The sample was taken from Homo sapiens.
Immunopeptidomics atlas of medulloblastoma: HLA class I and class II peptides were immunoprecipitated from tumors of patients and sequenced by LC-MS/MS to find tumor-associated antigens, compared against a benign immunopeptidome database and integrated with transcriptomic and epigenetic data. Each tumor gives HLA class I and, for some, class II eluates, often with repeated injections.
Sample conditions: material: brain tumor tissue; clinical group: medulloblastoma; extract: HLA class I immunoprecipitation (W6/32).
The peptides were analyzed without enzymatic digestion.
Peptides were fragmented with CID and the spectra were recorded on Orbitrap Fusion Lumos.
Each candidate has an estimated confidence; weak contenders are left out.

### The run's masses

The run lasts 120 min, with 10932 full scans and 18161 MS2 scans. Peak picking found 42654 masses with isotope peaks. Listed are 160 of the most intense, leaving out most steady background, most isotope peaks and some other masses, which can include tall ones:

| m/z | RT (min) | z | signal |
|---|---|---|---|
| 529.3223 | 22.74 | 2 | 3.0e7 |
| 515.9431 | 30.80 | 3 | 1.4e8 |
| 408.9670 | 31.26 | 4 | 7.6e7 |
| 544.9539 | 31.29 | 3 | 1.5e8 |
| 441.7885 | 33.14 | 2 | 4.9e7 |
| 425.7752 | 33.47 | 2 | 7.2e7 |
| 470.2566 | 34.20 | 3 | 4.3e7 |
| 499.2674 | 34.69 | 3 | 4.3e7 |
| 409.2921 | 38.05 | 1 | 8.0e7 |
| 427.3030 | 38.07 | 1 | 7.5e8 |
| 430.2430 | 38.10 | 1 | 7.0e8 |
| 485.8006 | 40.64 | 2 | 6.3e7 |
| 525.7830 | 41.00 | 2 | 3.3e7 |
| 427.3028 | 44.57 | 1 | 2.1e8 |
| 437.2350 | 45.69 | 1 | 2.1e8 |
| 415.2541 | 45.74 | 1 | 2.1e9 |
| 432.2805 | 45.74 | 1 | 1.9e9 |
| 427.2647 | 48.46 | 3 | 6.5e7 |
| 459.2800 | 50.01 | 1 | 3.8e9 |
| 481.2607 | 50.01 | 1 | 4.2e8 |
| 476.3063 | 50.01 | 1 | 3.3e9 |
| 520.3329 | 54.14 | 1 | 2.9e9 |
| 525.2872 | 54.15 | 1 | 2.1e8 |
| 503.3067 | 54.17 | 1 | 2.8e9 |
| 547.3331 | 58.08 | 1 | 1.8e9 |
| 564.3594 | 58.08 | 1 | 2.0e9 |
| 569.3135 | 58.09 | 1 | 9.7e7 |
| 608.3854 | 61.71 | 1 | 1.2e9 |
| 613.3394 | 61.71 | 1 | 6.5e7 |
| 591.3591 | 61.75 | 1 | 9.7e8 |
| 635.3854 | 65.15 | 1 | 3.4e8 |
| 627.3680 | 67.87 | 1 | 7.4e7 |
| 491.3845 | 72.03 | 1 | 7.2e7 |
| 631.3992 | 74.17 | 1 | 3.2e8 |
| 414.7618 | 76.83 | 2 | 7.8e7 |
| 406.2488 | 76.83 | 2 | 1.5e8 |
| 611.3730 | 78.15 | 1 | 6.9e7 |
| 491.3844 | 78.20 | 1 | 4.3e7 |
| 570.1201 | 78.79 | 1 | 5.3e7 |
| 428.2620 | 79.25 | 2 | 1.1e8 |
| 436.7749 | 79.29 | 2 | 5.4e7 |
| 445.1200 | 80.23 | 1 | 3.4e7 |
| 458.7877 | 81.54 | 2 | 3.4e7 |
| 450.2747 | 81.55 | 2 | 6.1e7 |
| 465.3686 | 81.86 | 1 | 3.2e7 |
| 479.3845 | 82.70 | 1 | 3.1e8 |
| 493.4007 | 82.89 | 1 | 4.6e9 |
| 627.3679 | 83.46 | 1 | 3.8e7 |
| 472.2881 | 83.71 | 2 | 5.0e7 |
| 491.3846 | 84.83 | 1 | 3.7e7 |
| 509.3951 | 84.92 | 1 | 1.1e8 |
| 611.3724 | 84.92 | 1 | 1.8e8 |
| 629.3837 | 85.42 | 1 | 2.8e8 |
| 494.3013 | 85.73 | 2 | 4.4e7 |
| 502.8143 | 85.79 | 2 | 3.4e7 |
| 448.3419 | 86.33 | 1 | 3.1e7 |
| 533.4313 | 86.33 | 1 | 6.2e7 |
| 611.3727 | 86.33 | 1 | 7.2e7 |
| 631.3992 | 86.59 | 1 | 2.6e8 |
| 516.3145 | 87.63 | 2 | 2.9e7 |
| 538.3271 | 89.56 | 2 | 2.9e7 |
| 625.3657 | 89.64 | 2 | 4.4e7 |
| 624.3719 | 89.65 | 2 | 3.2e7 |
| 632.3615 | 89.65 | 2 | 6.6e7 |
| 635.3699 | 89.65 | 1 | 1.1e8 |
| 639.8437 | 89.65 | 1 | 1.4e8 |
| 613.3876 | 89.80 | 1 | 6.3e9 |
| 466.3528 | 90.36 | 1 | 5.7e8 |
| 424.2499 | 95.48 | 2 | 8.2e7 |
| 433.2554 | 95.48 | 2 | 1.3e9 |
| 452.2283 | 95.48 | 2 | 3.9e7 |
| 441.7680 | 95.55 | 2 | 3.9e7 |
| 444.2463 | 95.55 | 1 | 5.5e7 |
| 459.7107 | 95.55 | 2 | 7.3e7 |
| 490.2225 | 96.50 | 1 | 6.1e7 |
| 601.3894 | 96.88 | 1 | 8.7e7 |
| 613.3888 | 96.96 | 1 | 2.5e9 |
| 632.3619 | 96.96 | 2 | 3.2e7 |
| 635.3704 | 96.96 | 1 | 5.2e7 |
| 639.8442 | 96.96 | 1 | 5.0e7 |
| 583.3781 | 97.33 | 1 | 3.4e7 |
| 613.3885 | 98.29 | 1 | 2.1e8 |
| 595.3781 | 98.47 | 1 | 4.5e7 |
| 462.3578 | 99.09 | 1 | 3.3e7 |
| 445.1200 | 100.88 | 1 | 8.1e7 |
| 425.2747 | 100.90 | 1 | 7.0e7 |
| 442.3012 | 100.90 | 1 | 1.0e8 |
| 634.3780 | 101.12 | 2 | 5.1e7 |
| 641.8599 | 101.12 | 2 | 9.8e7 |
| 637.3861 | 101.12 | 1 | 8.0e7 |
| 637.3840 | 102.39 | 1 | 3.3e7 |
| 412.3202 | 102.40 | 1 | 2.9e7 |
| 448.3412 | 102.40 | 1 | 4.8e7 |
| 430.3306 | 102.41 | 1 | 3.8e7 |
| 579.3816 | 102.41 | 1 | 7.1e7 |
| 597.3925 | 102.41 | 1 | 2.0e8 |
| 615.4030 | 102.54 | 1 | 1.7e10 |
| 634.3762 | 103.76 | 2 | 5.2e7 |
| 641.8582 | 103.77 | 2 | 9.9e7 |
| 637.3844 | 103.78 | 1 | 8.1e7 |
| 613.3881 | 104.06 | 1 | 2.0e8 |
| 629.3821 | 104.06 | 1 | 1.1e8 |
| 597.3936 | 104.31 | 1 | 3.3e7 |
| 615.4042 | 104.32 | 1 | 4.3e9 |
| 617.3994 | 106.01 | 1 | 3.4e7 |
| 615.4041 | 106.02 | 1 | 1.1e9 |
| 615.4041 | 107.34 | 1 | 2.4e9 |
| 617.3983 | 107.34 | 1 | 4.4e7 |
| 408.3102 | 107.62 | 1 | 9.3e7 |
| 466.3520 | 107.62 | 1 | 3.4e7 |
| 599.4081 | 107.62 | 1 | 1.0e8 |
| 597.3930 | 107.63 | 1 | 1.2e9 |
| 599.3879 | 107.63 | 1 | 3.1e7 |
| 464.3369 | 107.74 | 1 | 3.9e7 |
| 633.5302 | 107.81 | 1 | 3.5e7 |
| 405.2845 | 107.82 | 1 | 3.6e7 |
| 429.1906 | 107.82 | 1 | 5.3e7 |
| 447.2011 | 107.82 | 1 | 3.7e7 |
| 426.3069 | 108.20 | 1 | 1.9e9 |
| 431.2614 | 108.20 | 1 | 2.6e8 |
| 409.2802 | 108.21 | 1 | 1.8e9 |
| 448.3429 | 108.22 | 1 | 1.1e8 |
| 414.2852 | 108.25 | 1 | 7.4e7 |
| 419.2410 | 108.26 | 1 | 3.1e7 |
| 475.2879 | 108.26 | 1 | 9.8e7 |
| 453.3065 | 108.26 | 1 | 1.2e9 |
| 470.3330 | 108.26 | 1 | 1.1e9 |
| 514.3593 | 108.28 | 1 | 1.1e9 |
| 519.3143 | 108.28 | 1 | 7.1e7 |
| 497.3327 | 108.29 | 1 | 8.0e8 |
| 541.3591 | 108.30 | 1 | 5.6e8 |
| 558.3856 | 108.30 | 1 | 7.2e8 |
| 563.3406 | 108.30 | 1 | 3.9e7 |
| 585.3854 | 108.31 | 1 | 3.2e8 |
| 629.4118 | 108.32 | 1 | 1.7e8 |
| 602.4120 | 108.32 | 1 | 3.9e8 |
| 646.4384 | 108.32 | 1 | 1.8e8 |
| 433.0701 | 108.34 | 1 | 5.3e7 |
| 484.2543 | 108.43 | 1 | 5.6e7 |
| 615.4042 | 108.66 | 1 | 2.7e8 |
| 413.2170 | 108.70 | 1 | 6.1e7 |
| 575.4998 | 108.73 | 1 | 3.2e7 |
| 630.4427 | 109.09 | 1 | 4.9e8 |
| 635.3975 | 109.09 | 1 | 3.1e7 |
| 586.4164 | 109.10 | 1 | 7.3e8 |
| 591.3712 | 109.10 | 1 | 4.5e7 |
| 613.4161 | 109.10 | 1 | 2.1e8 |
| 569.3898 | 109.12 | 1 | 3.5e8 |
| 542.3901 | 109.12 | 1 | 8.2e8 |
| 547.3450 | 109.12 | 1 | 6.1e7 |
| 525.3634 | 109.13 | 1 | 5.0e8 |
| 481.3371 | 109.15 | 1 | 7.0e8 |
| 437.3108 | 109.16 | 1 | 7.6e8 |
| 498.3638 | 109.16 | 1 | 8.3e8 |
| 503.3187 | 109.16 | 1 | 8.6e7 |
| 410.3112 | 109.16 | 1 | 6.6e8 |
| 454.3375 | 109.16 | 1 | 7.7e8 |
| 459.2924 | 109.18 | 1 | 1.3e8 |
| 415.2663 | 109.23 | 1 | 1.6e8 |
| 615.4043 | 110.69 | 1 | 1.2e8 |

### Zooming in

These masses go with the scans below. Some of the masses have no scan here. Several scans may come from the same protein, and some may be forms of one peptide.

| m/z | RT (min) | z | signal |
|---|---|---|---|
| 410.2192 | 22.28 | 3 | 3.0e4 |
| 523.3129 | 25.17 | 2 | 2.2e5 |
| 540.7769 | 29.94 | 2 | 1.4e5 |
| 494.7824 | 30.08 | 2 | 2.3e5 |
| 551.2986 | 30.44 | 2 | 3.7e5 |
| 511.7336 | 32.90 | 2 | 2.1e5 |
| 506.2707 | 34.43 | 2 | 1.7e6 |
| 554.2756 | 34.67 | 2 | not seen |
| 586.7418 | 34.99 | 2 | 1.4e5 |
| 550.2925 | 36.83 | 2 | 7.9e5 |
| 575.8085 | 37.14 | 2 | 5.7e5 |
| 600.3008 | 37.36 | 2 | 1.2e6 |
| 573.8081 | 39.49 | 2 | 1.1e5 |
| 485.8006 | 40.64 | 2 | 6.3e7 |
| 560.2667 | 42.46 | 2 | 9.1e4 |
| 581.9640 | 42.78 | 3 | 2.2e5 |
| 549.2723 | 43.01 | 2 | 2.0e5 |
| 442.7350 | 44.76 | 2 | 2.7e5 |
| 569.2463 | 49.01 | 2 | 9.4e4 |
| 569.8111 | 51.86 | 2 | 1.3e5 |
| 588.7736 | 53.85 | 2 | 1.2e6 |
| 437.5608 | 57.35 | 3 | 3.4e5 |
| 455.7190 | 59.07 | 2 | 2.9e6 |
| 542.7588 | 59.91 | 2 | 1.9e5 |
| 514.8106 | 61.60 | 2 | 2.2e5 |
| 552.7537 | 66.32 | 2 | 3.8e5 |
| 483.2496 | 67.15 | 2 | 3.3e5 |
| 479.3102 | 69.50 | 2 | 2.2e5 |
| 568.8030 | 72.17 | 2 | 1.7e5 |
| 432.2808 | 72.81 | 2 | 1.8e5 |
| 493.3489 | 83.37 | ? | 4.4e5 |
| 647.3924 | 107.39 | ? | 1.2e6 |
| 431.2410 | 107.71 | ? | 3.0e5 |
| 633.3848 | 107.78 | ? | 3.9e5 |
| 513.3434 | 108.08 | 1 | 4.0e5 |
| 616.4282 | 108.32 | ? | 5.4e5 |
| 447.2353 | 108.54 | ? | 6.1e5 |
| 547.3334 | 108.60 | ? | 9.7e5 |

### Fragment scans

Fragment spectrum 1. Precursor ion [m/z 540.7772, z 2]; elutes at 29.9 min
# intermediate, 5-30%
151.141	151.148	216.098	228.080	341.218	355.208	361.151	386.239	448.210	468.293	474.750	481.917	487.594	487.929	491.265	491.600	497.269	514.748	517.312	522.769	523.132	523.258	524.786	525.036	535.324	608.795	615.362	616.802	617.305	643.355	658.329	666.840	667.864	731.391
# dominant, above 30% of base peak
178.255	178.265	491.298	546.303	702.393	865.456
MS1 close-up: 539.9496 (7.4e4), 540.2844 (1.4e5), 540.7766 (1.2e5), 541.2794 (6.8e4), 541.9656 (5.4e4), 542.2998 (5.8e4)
Assignment: NTYSFIHAK (firm)
Protein: SEC14-like protein 2 (SEC14L2, O76054)
Peak annotations:
ion	m/z
y3 +HAK	355.208
y4 +I	468.293
y5 +F	615.362
y6 +S	702.393
y7 +Y	865.456
b2 +NT	216.098
y8-H2O++	474.750
b3-H2O	361.151
Probably co-isolated: RIFEPPPPK [z=2] - y3 341.218, y5 535.324, b4 546.303, b5 643.355

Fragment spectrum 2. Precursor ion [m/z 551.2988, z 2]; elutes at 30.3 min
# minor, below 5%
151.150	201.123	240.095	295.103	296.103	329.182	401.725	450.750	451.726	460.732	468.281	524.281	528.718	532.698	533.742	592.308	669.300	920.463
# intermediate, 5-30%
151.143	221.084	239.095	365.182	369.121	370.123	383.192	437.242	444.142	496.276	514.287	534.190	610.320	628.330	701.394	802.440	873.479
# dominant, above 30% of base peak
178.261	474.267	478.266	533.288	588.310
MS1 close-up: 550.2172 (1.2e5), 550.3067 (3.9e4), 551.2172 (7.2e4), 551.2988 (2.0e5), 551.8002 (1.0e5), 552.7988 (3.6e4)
Assignment: EVATLNPTTR (firm)
Protein: Stabilin-1 (STAB1, Q9NY15)
Peak annotations:
ion	m/z
y4	474.267
y5 +N	588.310
y6 +L	701.394
y7 +T	802.440
y7++	401.725
y8 +A	873.479
y8++	437.242
b5	514.287
b6 +N	628.330
y9-NH3++	478.266
b4-H2O	383.192
b5-H2O	496.276
b6-H2O	610.320
a2	201.123
int. TLN	329.182

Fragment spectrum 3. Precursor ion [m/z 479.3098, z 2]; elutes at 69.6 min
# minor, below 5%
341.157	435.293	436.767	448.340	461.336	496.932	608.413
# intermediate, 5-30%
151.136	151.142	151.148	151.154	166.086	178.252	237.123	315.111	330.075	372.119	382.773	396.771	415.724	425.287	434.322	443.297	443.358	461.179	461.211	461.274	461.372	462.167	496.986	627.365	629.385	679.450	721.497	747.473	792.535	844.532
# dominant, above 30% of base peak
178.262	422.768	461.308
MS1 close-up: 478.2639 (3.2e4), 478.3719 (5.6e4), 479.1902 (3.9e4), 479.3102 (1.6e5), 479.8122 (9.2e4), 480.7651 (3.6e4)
Assignment: LPKVGLIAF (firm)
Protein: MFS-type transporter SLC18B1 (SLC18B1, Q6NT16)
Peak annotations:
ion	m/z
y1 +F	166.086
y2 +A	237.123
y7	747.473
y8 +P	844.532
y8++	422.768
b6	608.413
b7 +I	721.497
b8 +A	792.535
b8++	396.771

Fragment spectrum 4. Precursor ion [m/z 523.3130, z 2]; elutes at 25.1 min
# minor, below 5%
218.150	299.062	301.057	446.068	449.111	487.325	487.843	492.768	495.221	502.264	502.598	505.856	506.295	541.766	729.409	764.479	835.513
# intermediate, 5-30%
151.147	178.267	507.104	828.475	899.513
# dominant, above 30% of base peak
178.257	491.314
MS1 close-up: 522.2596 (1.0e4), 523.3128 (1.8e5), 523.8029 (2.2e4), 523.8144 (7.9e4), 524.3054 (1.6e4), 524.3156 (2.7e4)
Assignment: GVM(ox)RVGLVAK (good)
Protein: Interleukin enhancer-binding factor 3 (ILF3, Q12906)
Peak annotations:
ion	m/z
y2 +AK	218.150
y5 +GLV	487.325
b7	729.409
b8 +V	828.475
b9 +A	899.513
b8-CH4SO	764.479
b9-CH4SO	835.513
p-CH4SO++	491.314

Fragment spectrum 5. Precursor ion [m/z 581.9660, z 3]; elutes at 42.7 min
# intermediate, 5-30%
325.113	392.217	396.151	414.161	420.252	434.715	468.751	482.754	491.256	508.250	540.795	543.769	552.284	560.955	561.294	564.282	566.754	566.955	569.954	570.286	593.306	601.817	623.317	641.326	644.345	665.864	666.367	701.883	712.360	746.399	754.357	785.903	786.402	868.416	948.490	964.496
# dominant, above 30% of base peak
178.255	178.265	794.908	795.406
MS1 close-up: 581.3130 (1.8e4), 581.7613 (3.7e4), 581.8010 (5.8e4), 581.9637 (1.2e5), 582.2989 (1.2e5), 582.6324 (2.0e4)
Assignment: not identified

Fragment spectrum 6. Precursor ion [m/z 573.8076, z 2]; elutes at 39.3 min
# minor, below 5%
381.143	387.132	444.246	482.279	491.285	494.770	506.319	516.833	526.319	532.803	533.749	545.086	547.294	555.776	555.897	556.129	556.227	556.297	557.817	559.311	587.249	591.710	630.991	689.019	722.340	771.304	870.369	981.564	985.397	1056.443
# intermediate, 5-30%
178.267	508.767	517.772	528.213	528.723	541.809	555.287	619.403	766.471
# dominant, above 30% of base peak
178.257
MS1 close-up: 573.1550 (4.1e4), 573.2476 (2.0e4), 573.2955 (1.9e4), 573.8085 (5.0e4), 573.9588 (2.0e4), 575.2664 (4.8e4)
Assignment: HRVLIFSQM(ox) (good) / HRVLLFSQM(ox) (speculative)
Protein: Chromodomain-helicase-DNA-binding protein 4 (CHD4, Q14839) (or a close relative)
Peak annotations under the best match:
ion	m/z
y3 +SQM(ox)	381.143
y4 +F	528.213
b4	506.319
b5 +I	619.403
b6 +F	766.471
b8 +SQ	981.564
b8++	491.285
b8-H2O++	482.279
p-CH4SO++	541.809

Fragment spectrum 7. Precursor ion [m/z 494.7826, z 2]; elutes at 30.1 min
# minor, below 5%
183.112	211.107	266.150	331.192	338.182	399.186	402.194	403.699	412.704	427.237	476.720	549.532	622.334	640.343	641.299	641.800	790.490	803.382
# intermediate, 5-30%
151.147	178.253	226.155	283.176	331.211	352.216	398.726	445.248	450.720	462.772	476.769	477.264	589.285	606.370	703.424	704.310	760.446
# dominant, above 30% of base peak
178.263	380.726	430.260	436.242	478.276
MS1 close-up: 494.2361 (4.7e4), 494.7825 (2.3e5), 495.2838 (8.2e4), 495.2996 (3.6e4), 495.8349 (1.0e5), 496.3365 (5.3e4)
Assignment: EVGPKFRGV (firm)
Protein: Protein AAR2 homolog (AAR2, Q9Y312)
Peak annotations:
ion	m/z
y3 +RGV	331.211
y4 +F	478.276
y5 +K	606.370
y6 +P	703.424
y6++	352.216
y7 +G	760.446
y7++	380.726
y8++ +V	430.260
b8++	436.242
b2-H2O	211.107
b6-H2O	640.343
b7-H2O++	398.726
b8-H2O++	427.237
int. PK	226.155
int. GPK	283.176

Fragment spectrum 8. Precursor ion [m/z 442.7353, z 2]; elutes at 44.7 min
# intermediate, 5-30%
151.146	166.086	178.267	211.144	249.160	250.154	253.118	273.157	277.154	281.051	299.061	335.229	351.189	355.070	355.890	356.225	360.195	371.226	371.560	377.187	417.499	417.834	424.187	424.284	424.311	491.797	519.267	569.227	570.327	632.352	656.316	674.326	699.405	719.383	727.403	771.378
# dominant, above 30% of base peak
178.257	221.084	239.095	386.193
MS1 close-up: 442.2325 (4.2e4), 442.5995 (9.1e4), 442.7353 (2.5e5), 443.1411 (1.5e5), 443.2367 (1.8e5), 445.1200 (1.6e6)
Assignment: LPNGHLSF (firm)
Protein: Nuclear factor 1 X-type (NFIX, Q14938)
Peak annotations:
ion	m/z
y1 +F	166.086
y2 +S	253.118
y6	674.326
y7 +P	771.378
y7++	386.193
b2 +LP	211.144
b5 +NGH	519.267
b6 +L	632.352
b7 +S	719.383
b7++	360.195
y6-H2O	656.316
y7-H2O++	377.187
b7-H2O++	351.189

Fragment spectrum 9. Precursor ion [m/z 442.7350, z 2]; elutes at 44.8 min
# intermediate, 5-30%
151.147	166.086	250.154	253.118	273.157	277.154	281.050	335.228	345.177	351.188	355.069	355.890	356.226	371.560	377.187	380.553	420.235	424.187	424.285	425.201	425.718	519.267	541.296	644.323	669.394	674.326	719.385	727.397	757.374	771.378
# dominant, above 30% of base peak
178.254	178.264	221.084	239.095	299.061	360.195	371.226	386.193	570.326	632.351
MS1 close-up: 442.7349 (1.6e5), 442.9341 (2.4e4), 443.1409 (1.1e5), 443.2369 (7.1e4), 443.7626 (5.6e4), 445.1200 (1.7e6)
The same precursor as scan 8 and at about the same time. The peaks in common include scan 8's b6, b7, b7++, y1, y2, y6, y7 and y7++.
Assignment: LPNGHLSF (firm)
Protein: Nuclear factor 1 X-type (NFIX, Q14938)
Peak annotations:
ion	m/z
y1 +F	166.086
y2 +S	253.118
y6	674.326
y7 +P	771.378
y7++	386.193
b5	519.267
b6 +L	632.351
b7 +S	719.385
b7++	360.195
y7-H2O++	377.187
b7-H2O++	351.188

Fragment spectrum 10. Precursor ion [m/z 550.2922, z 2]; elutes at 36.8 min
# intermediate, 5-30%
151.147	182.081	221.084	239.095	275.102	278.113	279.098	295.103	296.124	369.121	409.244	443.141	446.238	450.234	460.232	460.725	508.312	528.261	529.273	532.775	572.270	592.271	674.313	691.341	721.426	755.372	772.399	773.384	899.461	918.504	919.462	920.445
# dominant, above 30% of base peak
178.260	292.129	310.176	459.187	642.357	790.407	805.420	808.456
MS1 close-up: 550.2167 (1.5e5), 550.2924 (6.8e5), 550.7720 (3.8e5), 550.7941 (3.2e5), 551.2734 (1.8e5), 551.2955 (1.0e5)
Assignment: YQSNVVVKY (firm)
Protein: Noelin-2 (OLFM2, O95897)
Peak annotations:
ion	m/z
y1 +Y	182.081
y2 +K	310.176
y3 +V	409.244
y4 +V	508.312
y6 +NV	721.426
y7 +S	808.456
b2 +YQ	292.129
b5 +SNV	592.271
b6 +V	691.341
b7 +V	790.407
b8 +K	918.504
b2-NH3	275.102
b6-NH3	674.313
b7-H2O	772.399
b7-NH3	773.384
Probably co-isolated: GRSEVIYNY [z=2] - y2 296.124, y3 459.187, b5 529.273, y4 572.270, b6 642.357, b7 805.420, b8 919.462

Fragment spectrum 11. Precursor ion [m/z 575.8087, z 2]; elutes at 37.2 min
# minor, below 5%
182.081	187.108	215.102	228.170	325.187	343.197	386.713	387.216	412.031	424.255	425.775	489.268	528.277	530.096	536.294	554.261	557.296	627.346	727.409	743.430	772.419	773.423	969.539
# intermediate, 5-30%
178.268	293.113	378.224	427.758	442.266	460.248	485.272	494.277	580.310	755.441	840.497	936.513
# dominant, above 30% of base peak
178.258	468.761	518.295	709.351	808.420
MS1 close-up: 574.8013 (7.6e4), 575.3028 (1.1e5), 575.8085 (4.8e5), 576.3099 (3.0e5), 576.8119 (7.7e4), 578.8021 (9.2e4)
Assignment: DVKVERIEY (firm)
Protein: Vacuolar protein sorting-associated protein 29 (VPS29, Q9UBQ0)
Peak annotations:
ion	m/z
y1 +Y	182.081
y4 +RIE	580.310
y5 +E	709.351
y6 +V	808.420
y7 +K	936.513
y7++	468.761
y8++ +V	518.295
b2 +DV	215.102
b3 +K	343.197
b4 +V	442.266
b6 +ER	727.409
b7 +I	840.497
b8 +E	969.539
b8++	485.272
y2-H2O	293.113
y7-NH3++	460.248
b3-H2O	325.187
b4-H2O	424.255
a2	187.108
int. VK	228.170
int. ERIE	528.277

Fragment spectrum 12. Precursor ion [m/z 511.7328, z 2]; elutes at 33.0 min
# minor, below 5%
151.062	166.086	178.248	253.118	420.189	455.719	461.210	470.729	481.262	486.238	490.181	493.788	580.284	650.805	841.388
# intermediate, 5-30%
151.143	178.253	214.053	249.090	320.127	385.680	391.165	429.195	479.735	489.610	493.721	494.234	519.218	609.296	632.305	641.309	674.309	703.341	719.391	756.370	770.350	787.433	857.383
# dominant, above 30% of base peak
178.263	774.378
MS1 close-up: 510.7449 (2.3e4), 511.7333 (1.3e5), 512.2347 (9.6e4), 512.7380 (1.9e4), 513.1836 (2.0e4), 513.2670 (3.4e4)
Assignment: TM(ox)AAIHESF (firm)
Protein: Islet cell autoantigen 1 (ICA1, Q05084)
Peak annotations:
ion	m/z
y1 +F	166.086
y2 +S	253.118
y4 +HE	519.218
y5 +I	632.305
y6 +A	703.341
y7 +A	774.378
y8++ +M(ox)	461.210
b2 +TM(ox)	249.090
b3 +A	320.127
b4 +A	391.165
b6 +IH	641.309
b7 +E	770.350
b7++	385.680
b8 +S	857.383
b8++	429.195
y7-H2O	756.370
b5-H2O	486.238
b8-H2O++	420.189
p-CH4SO++	479.735

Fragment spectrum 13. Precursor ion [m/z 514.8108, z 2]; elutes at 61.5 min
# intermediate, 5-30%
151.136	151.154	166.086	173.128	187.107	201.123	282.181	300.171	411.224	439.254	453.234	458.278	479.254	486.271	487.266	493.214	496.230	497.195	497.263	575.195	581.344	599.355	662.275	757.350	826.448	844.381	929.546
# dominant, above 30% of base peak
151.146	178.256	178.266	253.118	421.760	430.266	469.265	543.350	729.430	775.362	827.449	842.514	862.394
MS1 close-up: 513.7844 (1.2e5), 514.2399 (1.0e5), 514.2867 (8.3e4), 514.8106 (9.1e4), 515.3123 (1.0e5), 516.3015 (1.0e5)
Assignment: VSLWLPVSK (firm)
Protein: Zinc finger protein 286A (ZNF286A, Q9HBT8)
Peak annotations:
ion	m/z
y4	430.266
y5 +L	543.350
y6 +W	729.430
y7 +L	842.514
y7++	421.760
y8 +S	929.546
b2 +VS	187.107
b4 +LW	486.271
b5 +L	599.355
b3-H2O	282.181
b5-H2O	581.344
a4	458.278

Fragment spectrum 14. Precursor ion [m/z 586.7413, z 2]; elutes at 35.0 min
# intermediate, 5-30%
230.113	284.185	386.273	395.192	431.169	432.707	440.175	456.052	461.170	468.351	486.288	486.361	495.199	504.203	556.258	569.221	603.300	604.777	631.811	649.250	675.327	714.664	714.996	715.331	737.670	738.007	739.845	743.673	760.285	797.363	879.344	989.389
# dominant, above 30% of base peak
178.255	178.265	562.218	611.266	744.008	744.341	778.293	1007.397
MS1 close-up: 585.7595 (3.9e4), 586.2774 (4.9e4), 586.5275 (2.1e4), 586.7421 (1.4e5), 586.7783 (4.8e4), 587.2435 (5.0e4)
Assignment: SPM(ox)ETSETQF (firm)
Protein: Myocardin-related transcription factor B (MRTFB, Q9ULH7)
Peak annotations:
ion	m/z
y3 +TQF	395.192
y5 +SE	611.266
b4	461.170
b5 +T	562.218
b6 +S	649.250
b7 +E	778.293
b8 +T	879.344
b9 +Q	1007.397
b7-H2O	760.285
b9-H2O	989.389

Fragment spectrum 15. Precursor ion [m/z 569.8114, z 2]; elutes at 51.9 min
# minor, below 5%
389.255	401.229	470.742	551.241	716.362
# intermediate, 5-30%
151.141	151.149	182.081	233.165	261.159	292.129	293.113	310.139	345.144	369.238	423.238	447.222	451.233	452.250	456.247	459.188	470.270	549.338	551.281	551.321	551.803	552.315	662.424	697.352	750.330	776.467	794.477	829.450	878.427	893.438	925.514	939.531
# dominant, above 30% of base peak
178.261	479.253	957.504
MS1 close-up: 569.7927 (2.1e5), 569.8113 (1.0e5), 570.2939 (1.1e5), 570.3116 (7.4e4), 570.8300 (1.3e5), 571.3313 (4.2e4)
Assignment: EVKPILNYY (good)
Protein: Integrin alpha-8 (ITGA8, P53708)
Peak annotations:
ion	m/z
y1 +Y	182.081
y2 +Y	345.144
y3 +N	459.188
b7	794.477
b5-H2O	549.338
b6-H2O	662.424
b7-H2O	776.467
b8-H2O	939.531
b8-H2O++	470.270
Probably co-isolated: FLKPDDIQY [z=2] - b2 261.159, y2 310.139, b3 389.255, b6 716.362, y6 750.330, b7 829.450, y7 878.427, b8 957.504

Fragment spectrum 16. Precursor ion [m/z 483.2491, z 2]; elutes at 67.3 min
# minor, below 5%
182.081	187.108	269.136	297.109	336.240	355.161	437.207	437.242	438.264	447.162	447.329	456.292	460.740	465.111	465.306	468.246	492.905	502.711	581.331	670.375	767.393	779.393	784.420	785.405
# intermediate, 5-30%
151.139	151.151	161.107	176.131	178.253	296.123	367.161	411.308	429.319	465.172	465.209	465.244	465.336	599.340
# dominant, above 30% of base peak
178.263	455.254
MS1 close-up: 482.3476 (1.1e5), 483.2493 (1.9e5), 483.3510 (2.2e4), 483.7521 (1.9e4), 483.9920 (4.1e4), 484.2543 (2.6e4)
Assignment: SVADIIANY (good)
Protein: Integrin alpha-8 (ITGA8, P53708)
Peak annotations:
ion	m/z
y1 +Y	182.081
y2 +N	296.123
y3 +A	367.161
y7	779.393
b2 +SV	187.108
b6	599.340
b7 +A	670.375
b8 +N	784.420
b4-H2O	355.161
b5-H2O	468.246
b6-H2O	581.331
b8-NH3	767.393

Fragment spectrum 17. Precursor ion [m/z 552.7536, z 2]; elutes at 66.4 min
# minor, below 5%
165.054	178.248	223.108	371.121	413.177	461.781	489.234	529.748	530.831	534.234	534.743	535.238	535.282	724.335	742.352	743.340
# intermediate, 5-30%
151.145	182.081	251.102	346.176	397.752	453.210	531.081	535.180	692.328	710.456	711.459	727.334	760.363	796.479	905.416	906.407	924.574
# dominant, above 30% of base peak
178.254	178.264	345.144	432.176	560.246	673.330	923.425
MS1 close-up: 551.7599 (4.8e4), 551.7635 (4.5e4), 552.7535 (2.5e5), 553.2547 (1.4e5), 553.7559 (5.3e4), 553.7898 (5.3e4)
Assignment: SPNNFLSYY (firm)
Protein: G1/S-specific cyclin-D1 (CCND1, P24385)
Peak annotations:
ion	m/z
y1 +Y	182.081
y2 +Y	345.144
y3 +S	432.176
y5 +FL	692.328
b4	413.177
b5 +F	560.246
b6 +L	673.330
b7 +S	760.363
b8 +Y	923.425
b7-H2O	742.352
b7-NH3	743.340
b8-H2O	905.416
b8-NH3	906.407
int. SY-CO	223.108
int. SY	251.102

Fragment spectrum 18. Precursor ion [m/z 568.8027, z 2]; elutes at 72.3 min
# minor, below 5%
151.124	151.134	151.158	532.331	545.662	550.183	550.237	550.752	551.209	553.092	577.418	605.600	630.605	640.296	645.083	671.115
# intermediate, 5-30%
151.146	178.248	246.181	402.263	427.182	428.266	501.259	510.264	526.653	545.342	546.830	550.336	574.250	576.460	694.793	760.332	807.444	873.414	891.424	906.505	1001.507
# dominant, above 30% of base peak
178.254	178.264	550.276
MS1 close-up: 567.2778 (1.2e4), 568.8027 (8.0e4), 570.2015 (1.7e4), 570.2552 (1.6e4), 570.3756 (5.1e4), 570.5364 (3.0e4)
Assignment: ETVDFWLKV (firm)
Protein: Endosome/lysosome-associated apoptosis and autophagy regulator family member 2 (ELAPOR2, A8MWY0)
Peak annotations:
ion	m/z
y2 +KV	246.181
y4 +WL	545.342
y6 +DF	807.444
y7 +V	906.505
b7	891.424
b8++ +K	510.264
b4-H2O	427.182
b5-H2O	574.250
b6-H2O	760.332
b7-H2O	873.414
b8-H2O	1001.507
b8-H2O++	501.259
int. WLK	428.266

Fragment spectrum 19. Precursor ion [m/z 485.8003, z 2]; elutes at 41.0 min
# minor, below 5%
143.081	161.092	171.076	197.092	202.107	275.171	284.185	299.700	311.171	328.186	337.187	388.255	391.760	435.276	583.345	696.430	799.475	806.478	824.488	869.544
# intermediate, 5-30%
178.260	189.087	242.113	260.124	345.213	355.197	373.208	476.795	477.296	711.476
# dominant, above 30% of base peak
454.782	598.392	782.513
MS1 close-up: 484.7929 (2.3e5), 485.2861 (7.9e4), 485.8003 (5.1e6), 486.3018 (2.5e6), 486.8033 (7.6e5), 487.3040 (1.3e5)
Assignment: TSALPIIQK (firm)
Protein: Perilipin-2 (PLIN2, Q99541)
Peak annotations:
ion	m/z
y2 +QK	275.171
y3 +I	388.255
y5 +PI	598.392
y5++	299.700
y6 +L	711.476
y7 +A	782.513
y7++	391.760
y8 +S	869.544
y8++	435.276
b2 +TS	189.087
b3 +A	260.124
b4 +L	373.208
b6 +PI	583.345
b7 +I	696.430
b8 +Q	824.488
b2-H2O	171.076
b3-H2O	242.113
b4-H2O	355.197
b8-H2O	806.478
a2	161.092
a4	345.213
p-H2O++	476.795

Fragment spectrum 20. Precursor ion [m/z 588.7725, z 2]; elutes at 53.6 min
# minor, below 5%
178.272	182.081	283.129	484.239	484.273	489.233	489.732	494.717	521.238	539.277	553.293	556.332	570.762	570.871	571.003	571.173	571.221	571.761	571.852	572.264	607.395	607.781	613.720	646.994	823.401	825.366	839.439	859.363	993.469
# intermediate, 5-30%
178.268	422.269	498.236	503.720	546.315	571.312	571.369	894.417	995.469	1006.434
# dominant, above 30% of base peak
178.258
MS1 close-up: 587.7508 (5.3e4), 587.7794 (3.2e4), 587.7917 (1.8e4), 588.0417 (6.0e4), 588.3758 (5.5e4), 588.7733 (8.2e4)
Assignment: AVFDKM(ox)WTY (firm)
Protein: Glutamate receptor 2 (GRIA2, P42262)
Peak annotations:
ion	m/z
y1 +Y	182.081
y2 +T	283.129
y6	859.363
y7 +F	1006.434
y7++	503.720
b7	894.417
b8 +T	995.469
b8++	498.236
y7-H2O++	494.717
b8-H2O++	489.233
b8-H2O++ iso1	489.732

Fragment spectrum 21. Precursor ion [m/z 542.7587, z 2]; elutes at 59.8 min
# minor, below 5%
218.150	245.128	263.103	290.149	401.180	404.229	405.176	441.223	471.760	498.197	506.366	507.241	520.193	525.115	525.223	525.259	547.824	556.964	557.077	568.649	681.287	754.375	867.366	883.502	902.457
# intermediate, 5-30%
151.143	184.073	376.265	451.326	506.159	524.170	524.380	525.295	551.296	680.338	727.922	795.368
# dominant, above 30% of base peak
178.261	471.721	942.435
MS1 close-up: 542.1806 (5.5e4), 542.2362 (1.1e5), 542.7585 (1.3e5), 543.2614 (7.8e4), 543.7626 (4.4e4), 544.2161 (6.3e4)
Assignment: AAFDEFWAK (firm)
Protein: Guanine nucleotide exchange factor DBS (MCF2L, O15068)
Peak annotations:
ion	m/z
y2 +AK	218.150
y3 +W	404.229
y4 +F	551.296
y5 +E	680.338
y6 +D	795.368
y7 +F	942.435
y7++	471.721
y8++ +A	507.241
b3 +AAF	290.149
b4 +D	405.176
b6 +EF	681.287
b7 +W	867.366

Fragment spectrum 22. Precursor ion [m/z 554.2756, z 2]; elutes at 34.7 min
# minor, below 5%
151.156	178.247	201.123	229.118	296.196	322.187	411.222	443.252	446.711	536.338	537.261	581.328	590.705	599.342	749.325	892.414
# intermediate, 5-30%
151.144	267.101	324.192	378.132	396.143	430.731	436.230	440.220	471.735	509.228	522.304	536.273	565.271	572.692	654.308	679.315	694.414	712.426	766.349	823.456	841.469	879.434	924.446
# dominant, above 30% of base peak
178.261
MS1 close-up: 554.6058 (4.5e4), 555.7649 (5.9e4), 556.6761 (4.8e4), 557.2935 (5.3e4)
Assignment: EVISNEGGRF (firm)
Protein: Inactive tyrosine-protein kinase PEAK1 (PEAK1, Q9H792)
Peak annotations:
ion	m/z
y2 +RF	322.187
y4 +GG	436.230
y5 +E	565.271
y6 +N	679.315
y7 +S	766.349
y8 +I	879.434
y8++	440.220
b2 +EV	229.118
b9++	471.735
y7-NH3	749.325
b3-H2O	324.192
b4-H2O	411.222
b6-H2O	654.308
b9-H2O	924.446
a2	201.123
Probably co-isolated: EVKEIIETM(ox) [z=2] - y2 267.101, y3 396.143, y4 509.228, b5 599.342, b6 712.426, b7 841.469

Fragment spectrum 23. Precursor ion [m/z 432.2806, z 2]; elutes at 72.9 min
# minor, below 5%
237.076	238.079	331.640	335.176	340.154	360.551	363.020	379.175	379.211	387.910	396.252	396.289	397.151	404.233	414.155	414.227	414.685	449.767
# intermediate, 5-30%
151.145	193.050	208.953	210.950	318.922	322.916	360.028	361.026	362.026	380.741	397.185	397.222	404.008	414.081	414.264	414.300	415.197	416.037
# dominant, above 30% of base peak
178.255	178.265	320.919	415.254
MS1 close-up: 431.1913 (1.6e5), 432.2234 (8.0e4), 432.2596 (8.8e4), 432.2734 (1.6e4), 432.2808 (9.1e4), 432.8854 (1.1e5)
Assignment: not identified

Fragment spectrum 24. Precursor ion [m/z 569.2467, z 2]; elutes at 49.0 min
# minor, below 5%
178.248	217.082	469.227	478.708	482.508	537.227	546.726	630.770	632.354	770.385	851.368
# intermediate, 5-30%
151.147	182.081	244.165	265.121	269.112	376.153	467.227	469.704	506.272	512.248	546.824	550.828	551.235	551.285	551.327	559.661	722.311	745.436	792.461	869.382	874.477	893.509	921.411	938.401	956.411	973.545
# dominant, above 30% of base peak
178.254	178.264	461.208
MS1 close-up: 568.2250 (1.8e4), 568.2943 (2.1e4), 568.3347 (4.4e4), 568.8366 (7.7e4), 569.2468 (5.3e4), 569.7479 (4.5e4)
Assignment: DTPGHVDFSY (good)
Protein: Translation factor GUF1, mitochondrial (GUF1, Q8N442)
Peak annotations:
ion	m/z
y1 +Y	182.081
y2 +S	269.112
y8	921.411
y8++	461.208
b2 +DT	217.082
b7	722.311
b8 +F	869.382
b9 +S	956.411
b9++	478.708
b8-H2O	851.368
b9-H2O	938.401
b9-H2O++	469.704

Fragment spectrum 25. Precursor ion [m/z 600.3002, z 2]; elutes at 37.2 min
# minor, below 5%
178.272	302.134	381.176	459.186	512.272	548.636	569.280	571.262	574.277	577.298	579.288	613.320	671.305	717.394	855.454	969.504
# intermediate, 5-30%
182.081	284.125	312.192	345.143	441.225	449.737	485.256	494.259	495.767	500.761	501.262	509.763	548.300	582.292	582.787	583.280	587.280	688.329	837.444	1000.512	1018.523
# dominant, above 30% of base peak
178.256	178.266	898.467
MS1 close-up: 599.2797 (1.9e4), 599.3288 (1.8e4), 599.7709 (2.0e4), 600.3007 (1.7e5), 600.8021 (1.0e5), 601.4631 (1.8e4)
Assignment: ETAPLTKNYY (firm)
Protein: Rho guanine nucleotide exchange factor 6 (ARHGEF6, Q15052)
Peak annotations:
ion	m/z
y1 +Y	182.081
y2 +Y	345.143
y3 +N	459.186
y4 +K	587.280
y5 +T	688.329
y7 +PL	898.467
y7++	449.737
y8 +A	969.504
y8++	485.256
b3 +ETA	302.134
b5 +PL	512.272
b6 +T	613.320
b8 +KN	855.454
b9 +Y	1018.523
b9++	509.763
y5-NH3	671.305
y7-NH3++	441.225
b3-H2O	284.125
b4-H2O	381.176
b5-H2O	494.259
b8-H2O	837.444
b9-H2O	1000.512
b9-H2O++	500.761
int. PLT	312.192
int. PLTKNY	717.394
b9-H2O++ iso1	501.262

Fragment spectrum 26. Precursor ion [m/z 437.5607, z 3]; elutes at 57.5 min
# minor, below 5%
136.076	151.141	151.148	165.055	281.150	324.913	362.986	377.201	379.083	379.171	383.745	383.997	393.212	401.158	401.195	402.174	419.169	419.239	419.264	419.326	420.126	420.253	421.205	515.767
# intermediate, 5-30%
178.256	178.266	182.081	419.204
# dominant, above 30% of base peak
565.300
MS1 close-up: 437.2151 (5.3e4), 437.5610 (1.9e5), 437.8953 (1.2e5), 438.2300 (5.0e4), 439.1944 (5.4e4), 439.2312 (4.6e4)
Assignment: unknown

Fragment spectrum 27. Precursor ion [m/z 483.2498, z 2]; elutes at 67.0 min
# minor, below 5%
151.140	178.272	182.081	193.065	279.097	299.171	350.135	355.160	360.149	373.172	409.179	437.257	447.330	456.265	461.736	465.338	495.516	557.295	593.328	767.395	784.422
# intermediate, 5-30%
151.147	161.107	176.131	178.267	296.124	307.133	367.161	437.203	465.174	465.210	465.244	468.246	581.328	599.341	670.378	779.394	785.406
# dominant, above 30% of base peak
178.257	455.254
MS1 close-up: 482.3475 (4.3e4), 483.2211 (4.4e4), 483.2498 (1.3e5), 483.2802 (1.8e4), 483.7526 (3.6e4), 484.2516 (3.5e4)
The same precursor as scan 16 and at about the same time. Recurring here: that scan's b6, b7, b8, y1, y2, y3 and y7.
Assignment: SVADIIANY (firm)
Protein: Integrin alpha-8 (ITGA8, P53708)
Peak annotations:
ion	m/z
y1 +Y	182.081
y2 +N	296.124
y3 +A	367.161
y5 +II	593.328
y7 +AD	779.394
b4	373.172
b6 +II	599.341
b7 +A	670.378
b8 +N	784.422
y2-NH3	279.097
y3-NH3	350.135
b4-H2O	355.160
b5-H2O	468.246
b6-H2O	581.328
b8-NH3	767.395
int. IAN	299.171

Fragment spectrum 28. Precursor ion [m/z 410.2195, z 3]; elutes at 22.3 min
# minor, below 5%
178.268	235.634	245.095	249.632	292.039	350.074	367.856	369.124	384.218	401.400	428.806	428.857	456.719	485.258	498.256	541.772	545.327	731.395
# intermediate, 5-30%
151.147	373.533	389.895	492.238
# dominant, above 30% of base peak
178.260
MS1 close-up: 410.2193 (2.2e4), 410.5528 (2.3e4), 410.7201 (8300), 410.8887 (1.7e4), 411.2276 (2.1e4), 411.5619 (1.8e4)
Assignment: GRFHGEEVAVK (good)
Protein: Mitogen-activated protein kinase kinase kinase 12 (MAP3K12, Q12852)
Peak annotations:
ion	m/z
y5	545.327
y7 +GE	731.395
b4	498.256
b4++	249.632
b8++	456.719
b9++ +A	492.238
b10++ +V	541.772

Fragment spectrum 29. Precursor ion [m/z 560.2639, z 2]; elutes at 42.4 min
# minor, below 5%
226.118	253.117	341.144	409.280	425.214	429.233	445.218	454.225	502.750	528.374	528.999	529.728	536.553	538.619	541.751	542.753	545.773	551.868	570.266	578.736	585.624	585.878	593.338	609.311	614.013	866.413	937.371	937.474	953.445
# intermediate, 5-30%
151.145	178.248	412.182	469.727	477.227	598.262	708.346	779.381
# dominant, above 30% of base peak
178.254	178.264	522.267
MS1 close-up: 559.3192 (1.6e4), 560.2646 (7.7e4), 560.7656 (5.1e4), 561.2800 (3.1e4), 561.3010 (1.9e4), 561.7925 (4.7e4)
Assignment: DPQAWPSRY (firm)
Protein: Necdin (NDN, Q99608)
Peak annotations:
ion	m/z
y3 +SRY	425.214
y4 +P	522.267
y5 +W	708.346
y6 +A	779.381
y7++ +Q	454.225
y8++ +P	502.750
b3 +DPQ	341.144
b4 +A	412.182
b5 +W	598.262
b8++ +PSR	469.727
y7-H2O++	445.218
a5	570.266

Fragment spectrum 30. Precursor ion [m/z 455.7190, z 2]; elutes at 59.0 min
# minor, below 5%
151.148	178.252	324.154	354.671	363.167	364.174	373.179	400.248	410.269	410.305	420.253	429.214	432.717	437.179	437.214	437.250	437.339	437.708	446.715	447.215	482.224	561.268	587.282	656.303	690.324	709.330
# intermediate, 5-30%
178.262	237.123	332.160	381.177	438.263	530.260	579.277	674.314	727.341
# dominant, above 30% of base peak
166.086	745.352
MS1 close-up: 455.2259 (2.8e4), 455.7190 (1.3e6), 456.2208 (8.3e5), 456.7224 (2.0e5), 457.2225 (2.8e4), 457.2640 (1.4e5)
Assignment: SPFPTGSAF (firm)
Protein: Integrin alpha-IIb (ITGA2B, P08514)
Peak annotations:
ion	m/z
y1 +F	166.086
y2 +A	237.123
y3 +S	324.154
y4 +G	381.177
y5 +T	482.224
y6 +P	579.277
b3 +SPF	332.160
b4 +P	429.214
b5 +T	530.260
b6 +G	587.282
b7 +S	674.314
b8 +A	745.352
y4-H2O	363.167
y6-H2O	561.268
b7-H2O	656.303
b8-H2O	727.341
p-H2O++	446.715
p-H2O++ iso1	447.215

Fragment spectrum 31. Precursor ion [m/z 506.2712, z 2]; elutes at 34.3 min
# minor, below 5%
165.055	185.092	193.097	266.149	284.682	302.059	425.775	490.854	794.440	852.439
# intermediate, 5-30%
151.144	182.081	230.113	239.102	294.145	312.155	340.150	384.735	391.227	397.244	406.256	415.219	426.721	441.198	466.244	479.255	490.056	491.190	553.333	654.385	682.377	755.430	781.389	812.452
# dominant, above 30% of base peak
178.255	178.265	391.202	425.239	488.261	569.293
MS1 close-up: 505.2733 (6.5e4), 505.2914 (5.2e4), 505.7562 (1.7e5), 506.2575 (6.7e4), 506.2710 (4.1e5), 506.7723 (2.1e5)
Assignment: ETVLKTTGY (firm)
Protein: ADP-ribosylation factor GTPase-activating protein 3 (ARFGAP3, Q9NP61)
Peak annotations:
ion	m/z
y1 +Y	182.081
y2 +G	239.102
y3 +T	340.150
y4 +T	441.198
y5 +K	569.293
y6 +L	682.377
y7++ +V	391.227
b3-H2O	312.155
b4-H2O	425.239
b5-H2O	553.333
b6-H2O	654.385
b7-H2O	755.430
b8-H2O	812.452

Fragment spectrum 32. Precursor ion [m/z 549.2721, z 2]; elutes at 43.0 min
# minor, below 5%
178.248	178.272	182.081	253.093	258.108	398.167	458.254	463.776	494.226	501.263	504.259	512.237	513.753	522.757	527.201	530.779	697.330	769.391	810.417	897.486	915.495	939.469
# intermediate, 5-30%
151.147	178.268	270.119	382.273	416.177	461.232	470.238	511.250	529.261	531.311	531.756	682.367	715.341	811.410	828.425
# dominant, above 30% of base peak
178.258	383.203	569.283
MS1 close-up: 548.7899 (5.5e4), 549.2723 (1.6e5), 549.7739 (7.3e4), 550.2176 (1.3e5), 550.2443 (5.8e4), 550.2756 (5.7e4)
Assignment: ASQELWLNH (firm)
Protein: Zinc finger protein 574 (ZNF574, Q6ZN55)
Peak annotations:
ion	m/z
y2 +NH	270.119
y3 +L	383.203
y4 +W	569.283
y5 +L	682.367
y6 +E	811.410
y7 +Q	939.469
y7++	470.238
y8++ +S	513.753
b4	416.177
b5 +L	529.261
b6 +W	715.341
b7 +L	828.425
y2-NH3	253.093
y7-H2O++	461.232
b4-H2O	398.167
b5-H2O	511.250
b5-NH3	512.237
b6-H2O	697.330
b7-H2O	810.417
a5	501.263
int. QE	258.108

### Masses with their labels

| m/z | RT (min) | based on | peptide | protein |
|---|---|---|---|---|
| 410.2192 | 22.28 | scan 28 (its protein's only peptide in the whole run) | GRFHGEEVAVK | MAP3K12 (rests on one peptide) |
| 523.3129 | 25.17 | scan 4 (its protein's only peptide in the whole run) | GVM(ox)RVGLVAK | ILF3 (rests on one peptide) |
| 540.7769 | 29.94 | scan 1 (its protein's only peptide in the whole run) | NTYSFIHAK | SEC14L2 (rests on one peptide) |
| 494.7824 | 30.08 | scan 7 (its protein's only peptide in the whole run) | EVGPKFRGV | AAR2 (rests on one peptide) |
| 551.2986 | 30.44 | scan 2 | EVATLNPTTR | STAB1 |
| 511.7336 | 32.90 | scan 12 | TM(ox)AAIHESF | ICA1 |
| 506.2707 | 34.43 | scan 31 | ETVLKTTGY | ARFGAP3 |
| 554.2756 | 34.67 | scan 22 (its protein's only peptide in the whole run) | EVISNEGGRF | PEAK1 (rests on one peptide) |
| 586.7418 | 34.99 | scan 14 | SPM(ox)ETSETQF | MRTFB |
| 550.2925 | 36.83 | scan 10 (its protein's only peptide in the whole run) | YQSNVVVKY | OLFM2 (rests on one peptide) |
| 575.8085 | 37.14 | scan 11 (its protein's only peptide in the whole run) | DVKVERIEY | VPS29 (rests on one peptide) |
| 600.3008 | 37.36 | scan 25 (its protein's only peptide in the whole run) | ETAPLTKNYY | ARHGEF6 (rests on one peptide) |
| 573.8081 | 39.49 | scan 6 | HRVLIFSQM(ox) | CHD4 (or a close relative) |
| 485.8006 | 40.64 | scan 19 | TSALPIIQK | PLIN2 |
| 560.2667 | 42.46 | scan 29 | DPQAWPSRY | NDN |
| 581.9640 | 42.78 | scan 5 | no label | - |
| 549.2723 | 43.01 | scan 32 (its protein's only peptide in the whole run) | ASQELWLNH | ZNF574 (rests on one peptide) |
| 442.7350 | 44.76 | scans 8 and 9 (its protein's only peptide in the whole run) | LPNGHLSF | NFIX (rests on one peptide) |
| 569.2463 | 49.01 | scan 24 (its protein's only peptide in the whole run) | DTPGHVDFSY | GUF1 (rests on one peptide) |
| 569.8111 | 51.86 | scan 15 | EVKPILNYY | ITGA8 |
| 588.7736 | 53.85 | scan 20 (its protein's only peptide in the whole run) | AVFDKM(ox)WTY | GRIA2 (rests on one peptide) |
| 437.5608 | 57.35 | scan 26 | no label | - |
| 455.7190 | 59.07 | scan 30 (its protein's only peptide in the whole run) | SPFPTGSAF | ITGA2B (rests on one peptide) |
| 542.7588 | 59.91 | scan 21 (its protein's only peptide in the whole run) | AAFDEFWAK | MCF2L (rests on one peptide) |
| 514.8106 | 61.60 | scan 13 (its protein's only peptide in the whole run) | VSLWLPVSK | ZNF286A (rests on one peptide) |
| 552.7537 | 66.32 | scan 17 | SPNNFLSYY | CCND1 |
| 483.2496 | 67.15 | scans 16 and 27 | SVADIIANY | ITGA8 |
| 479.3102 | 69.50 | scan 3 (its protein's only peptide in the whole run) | LPKVGLIAF | SLC18B1 (rests on one peptide) |
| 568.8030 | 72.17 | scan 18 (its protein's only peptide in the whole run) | ETVDFWLKV | ELAPOR2 (rests on one peptide) |
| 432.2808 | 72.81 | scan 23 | no label | - |
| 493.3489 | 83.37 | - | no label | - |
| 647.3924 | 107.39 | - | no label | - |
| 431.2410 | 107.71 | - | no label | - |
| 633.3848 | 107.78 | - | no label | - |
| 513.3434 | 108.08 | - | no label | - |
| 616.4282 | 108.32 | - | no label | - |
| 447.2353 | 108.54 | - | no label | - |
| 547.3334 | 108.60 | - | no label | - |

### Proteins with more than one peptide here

- Scans 15, 16 and 27: 2 peptides of Integrin alpha-8 (ITGA8, P53708). These scans cover residues 232-240 and 618-626 of its 1063 residues.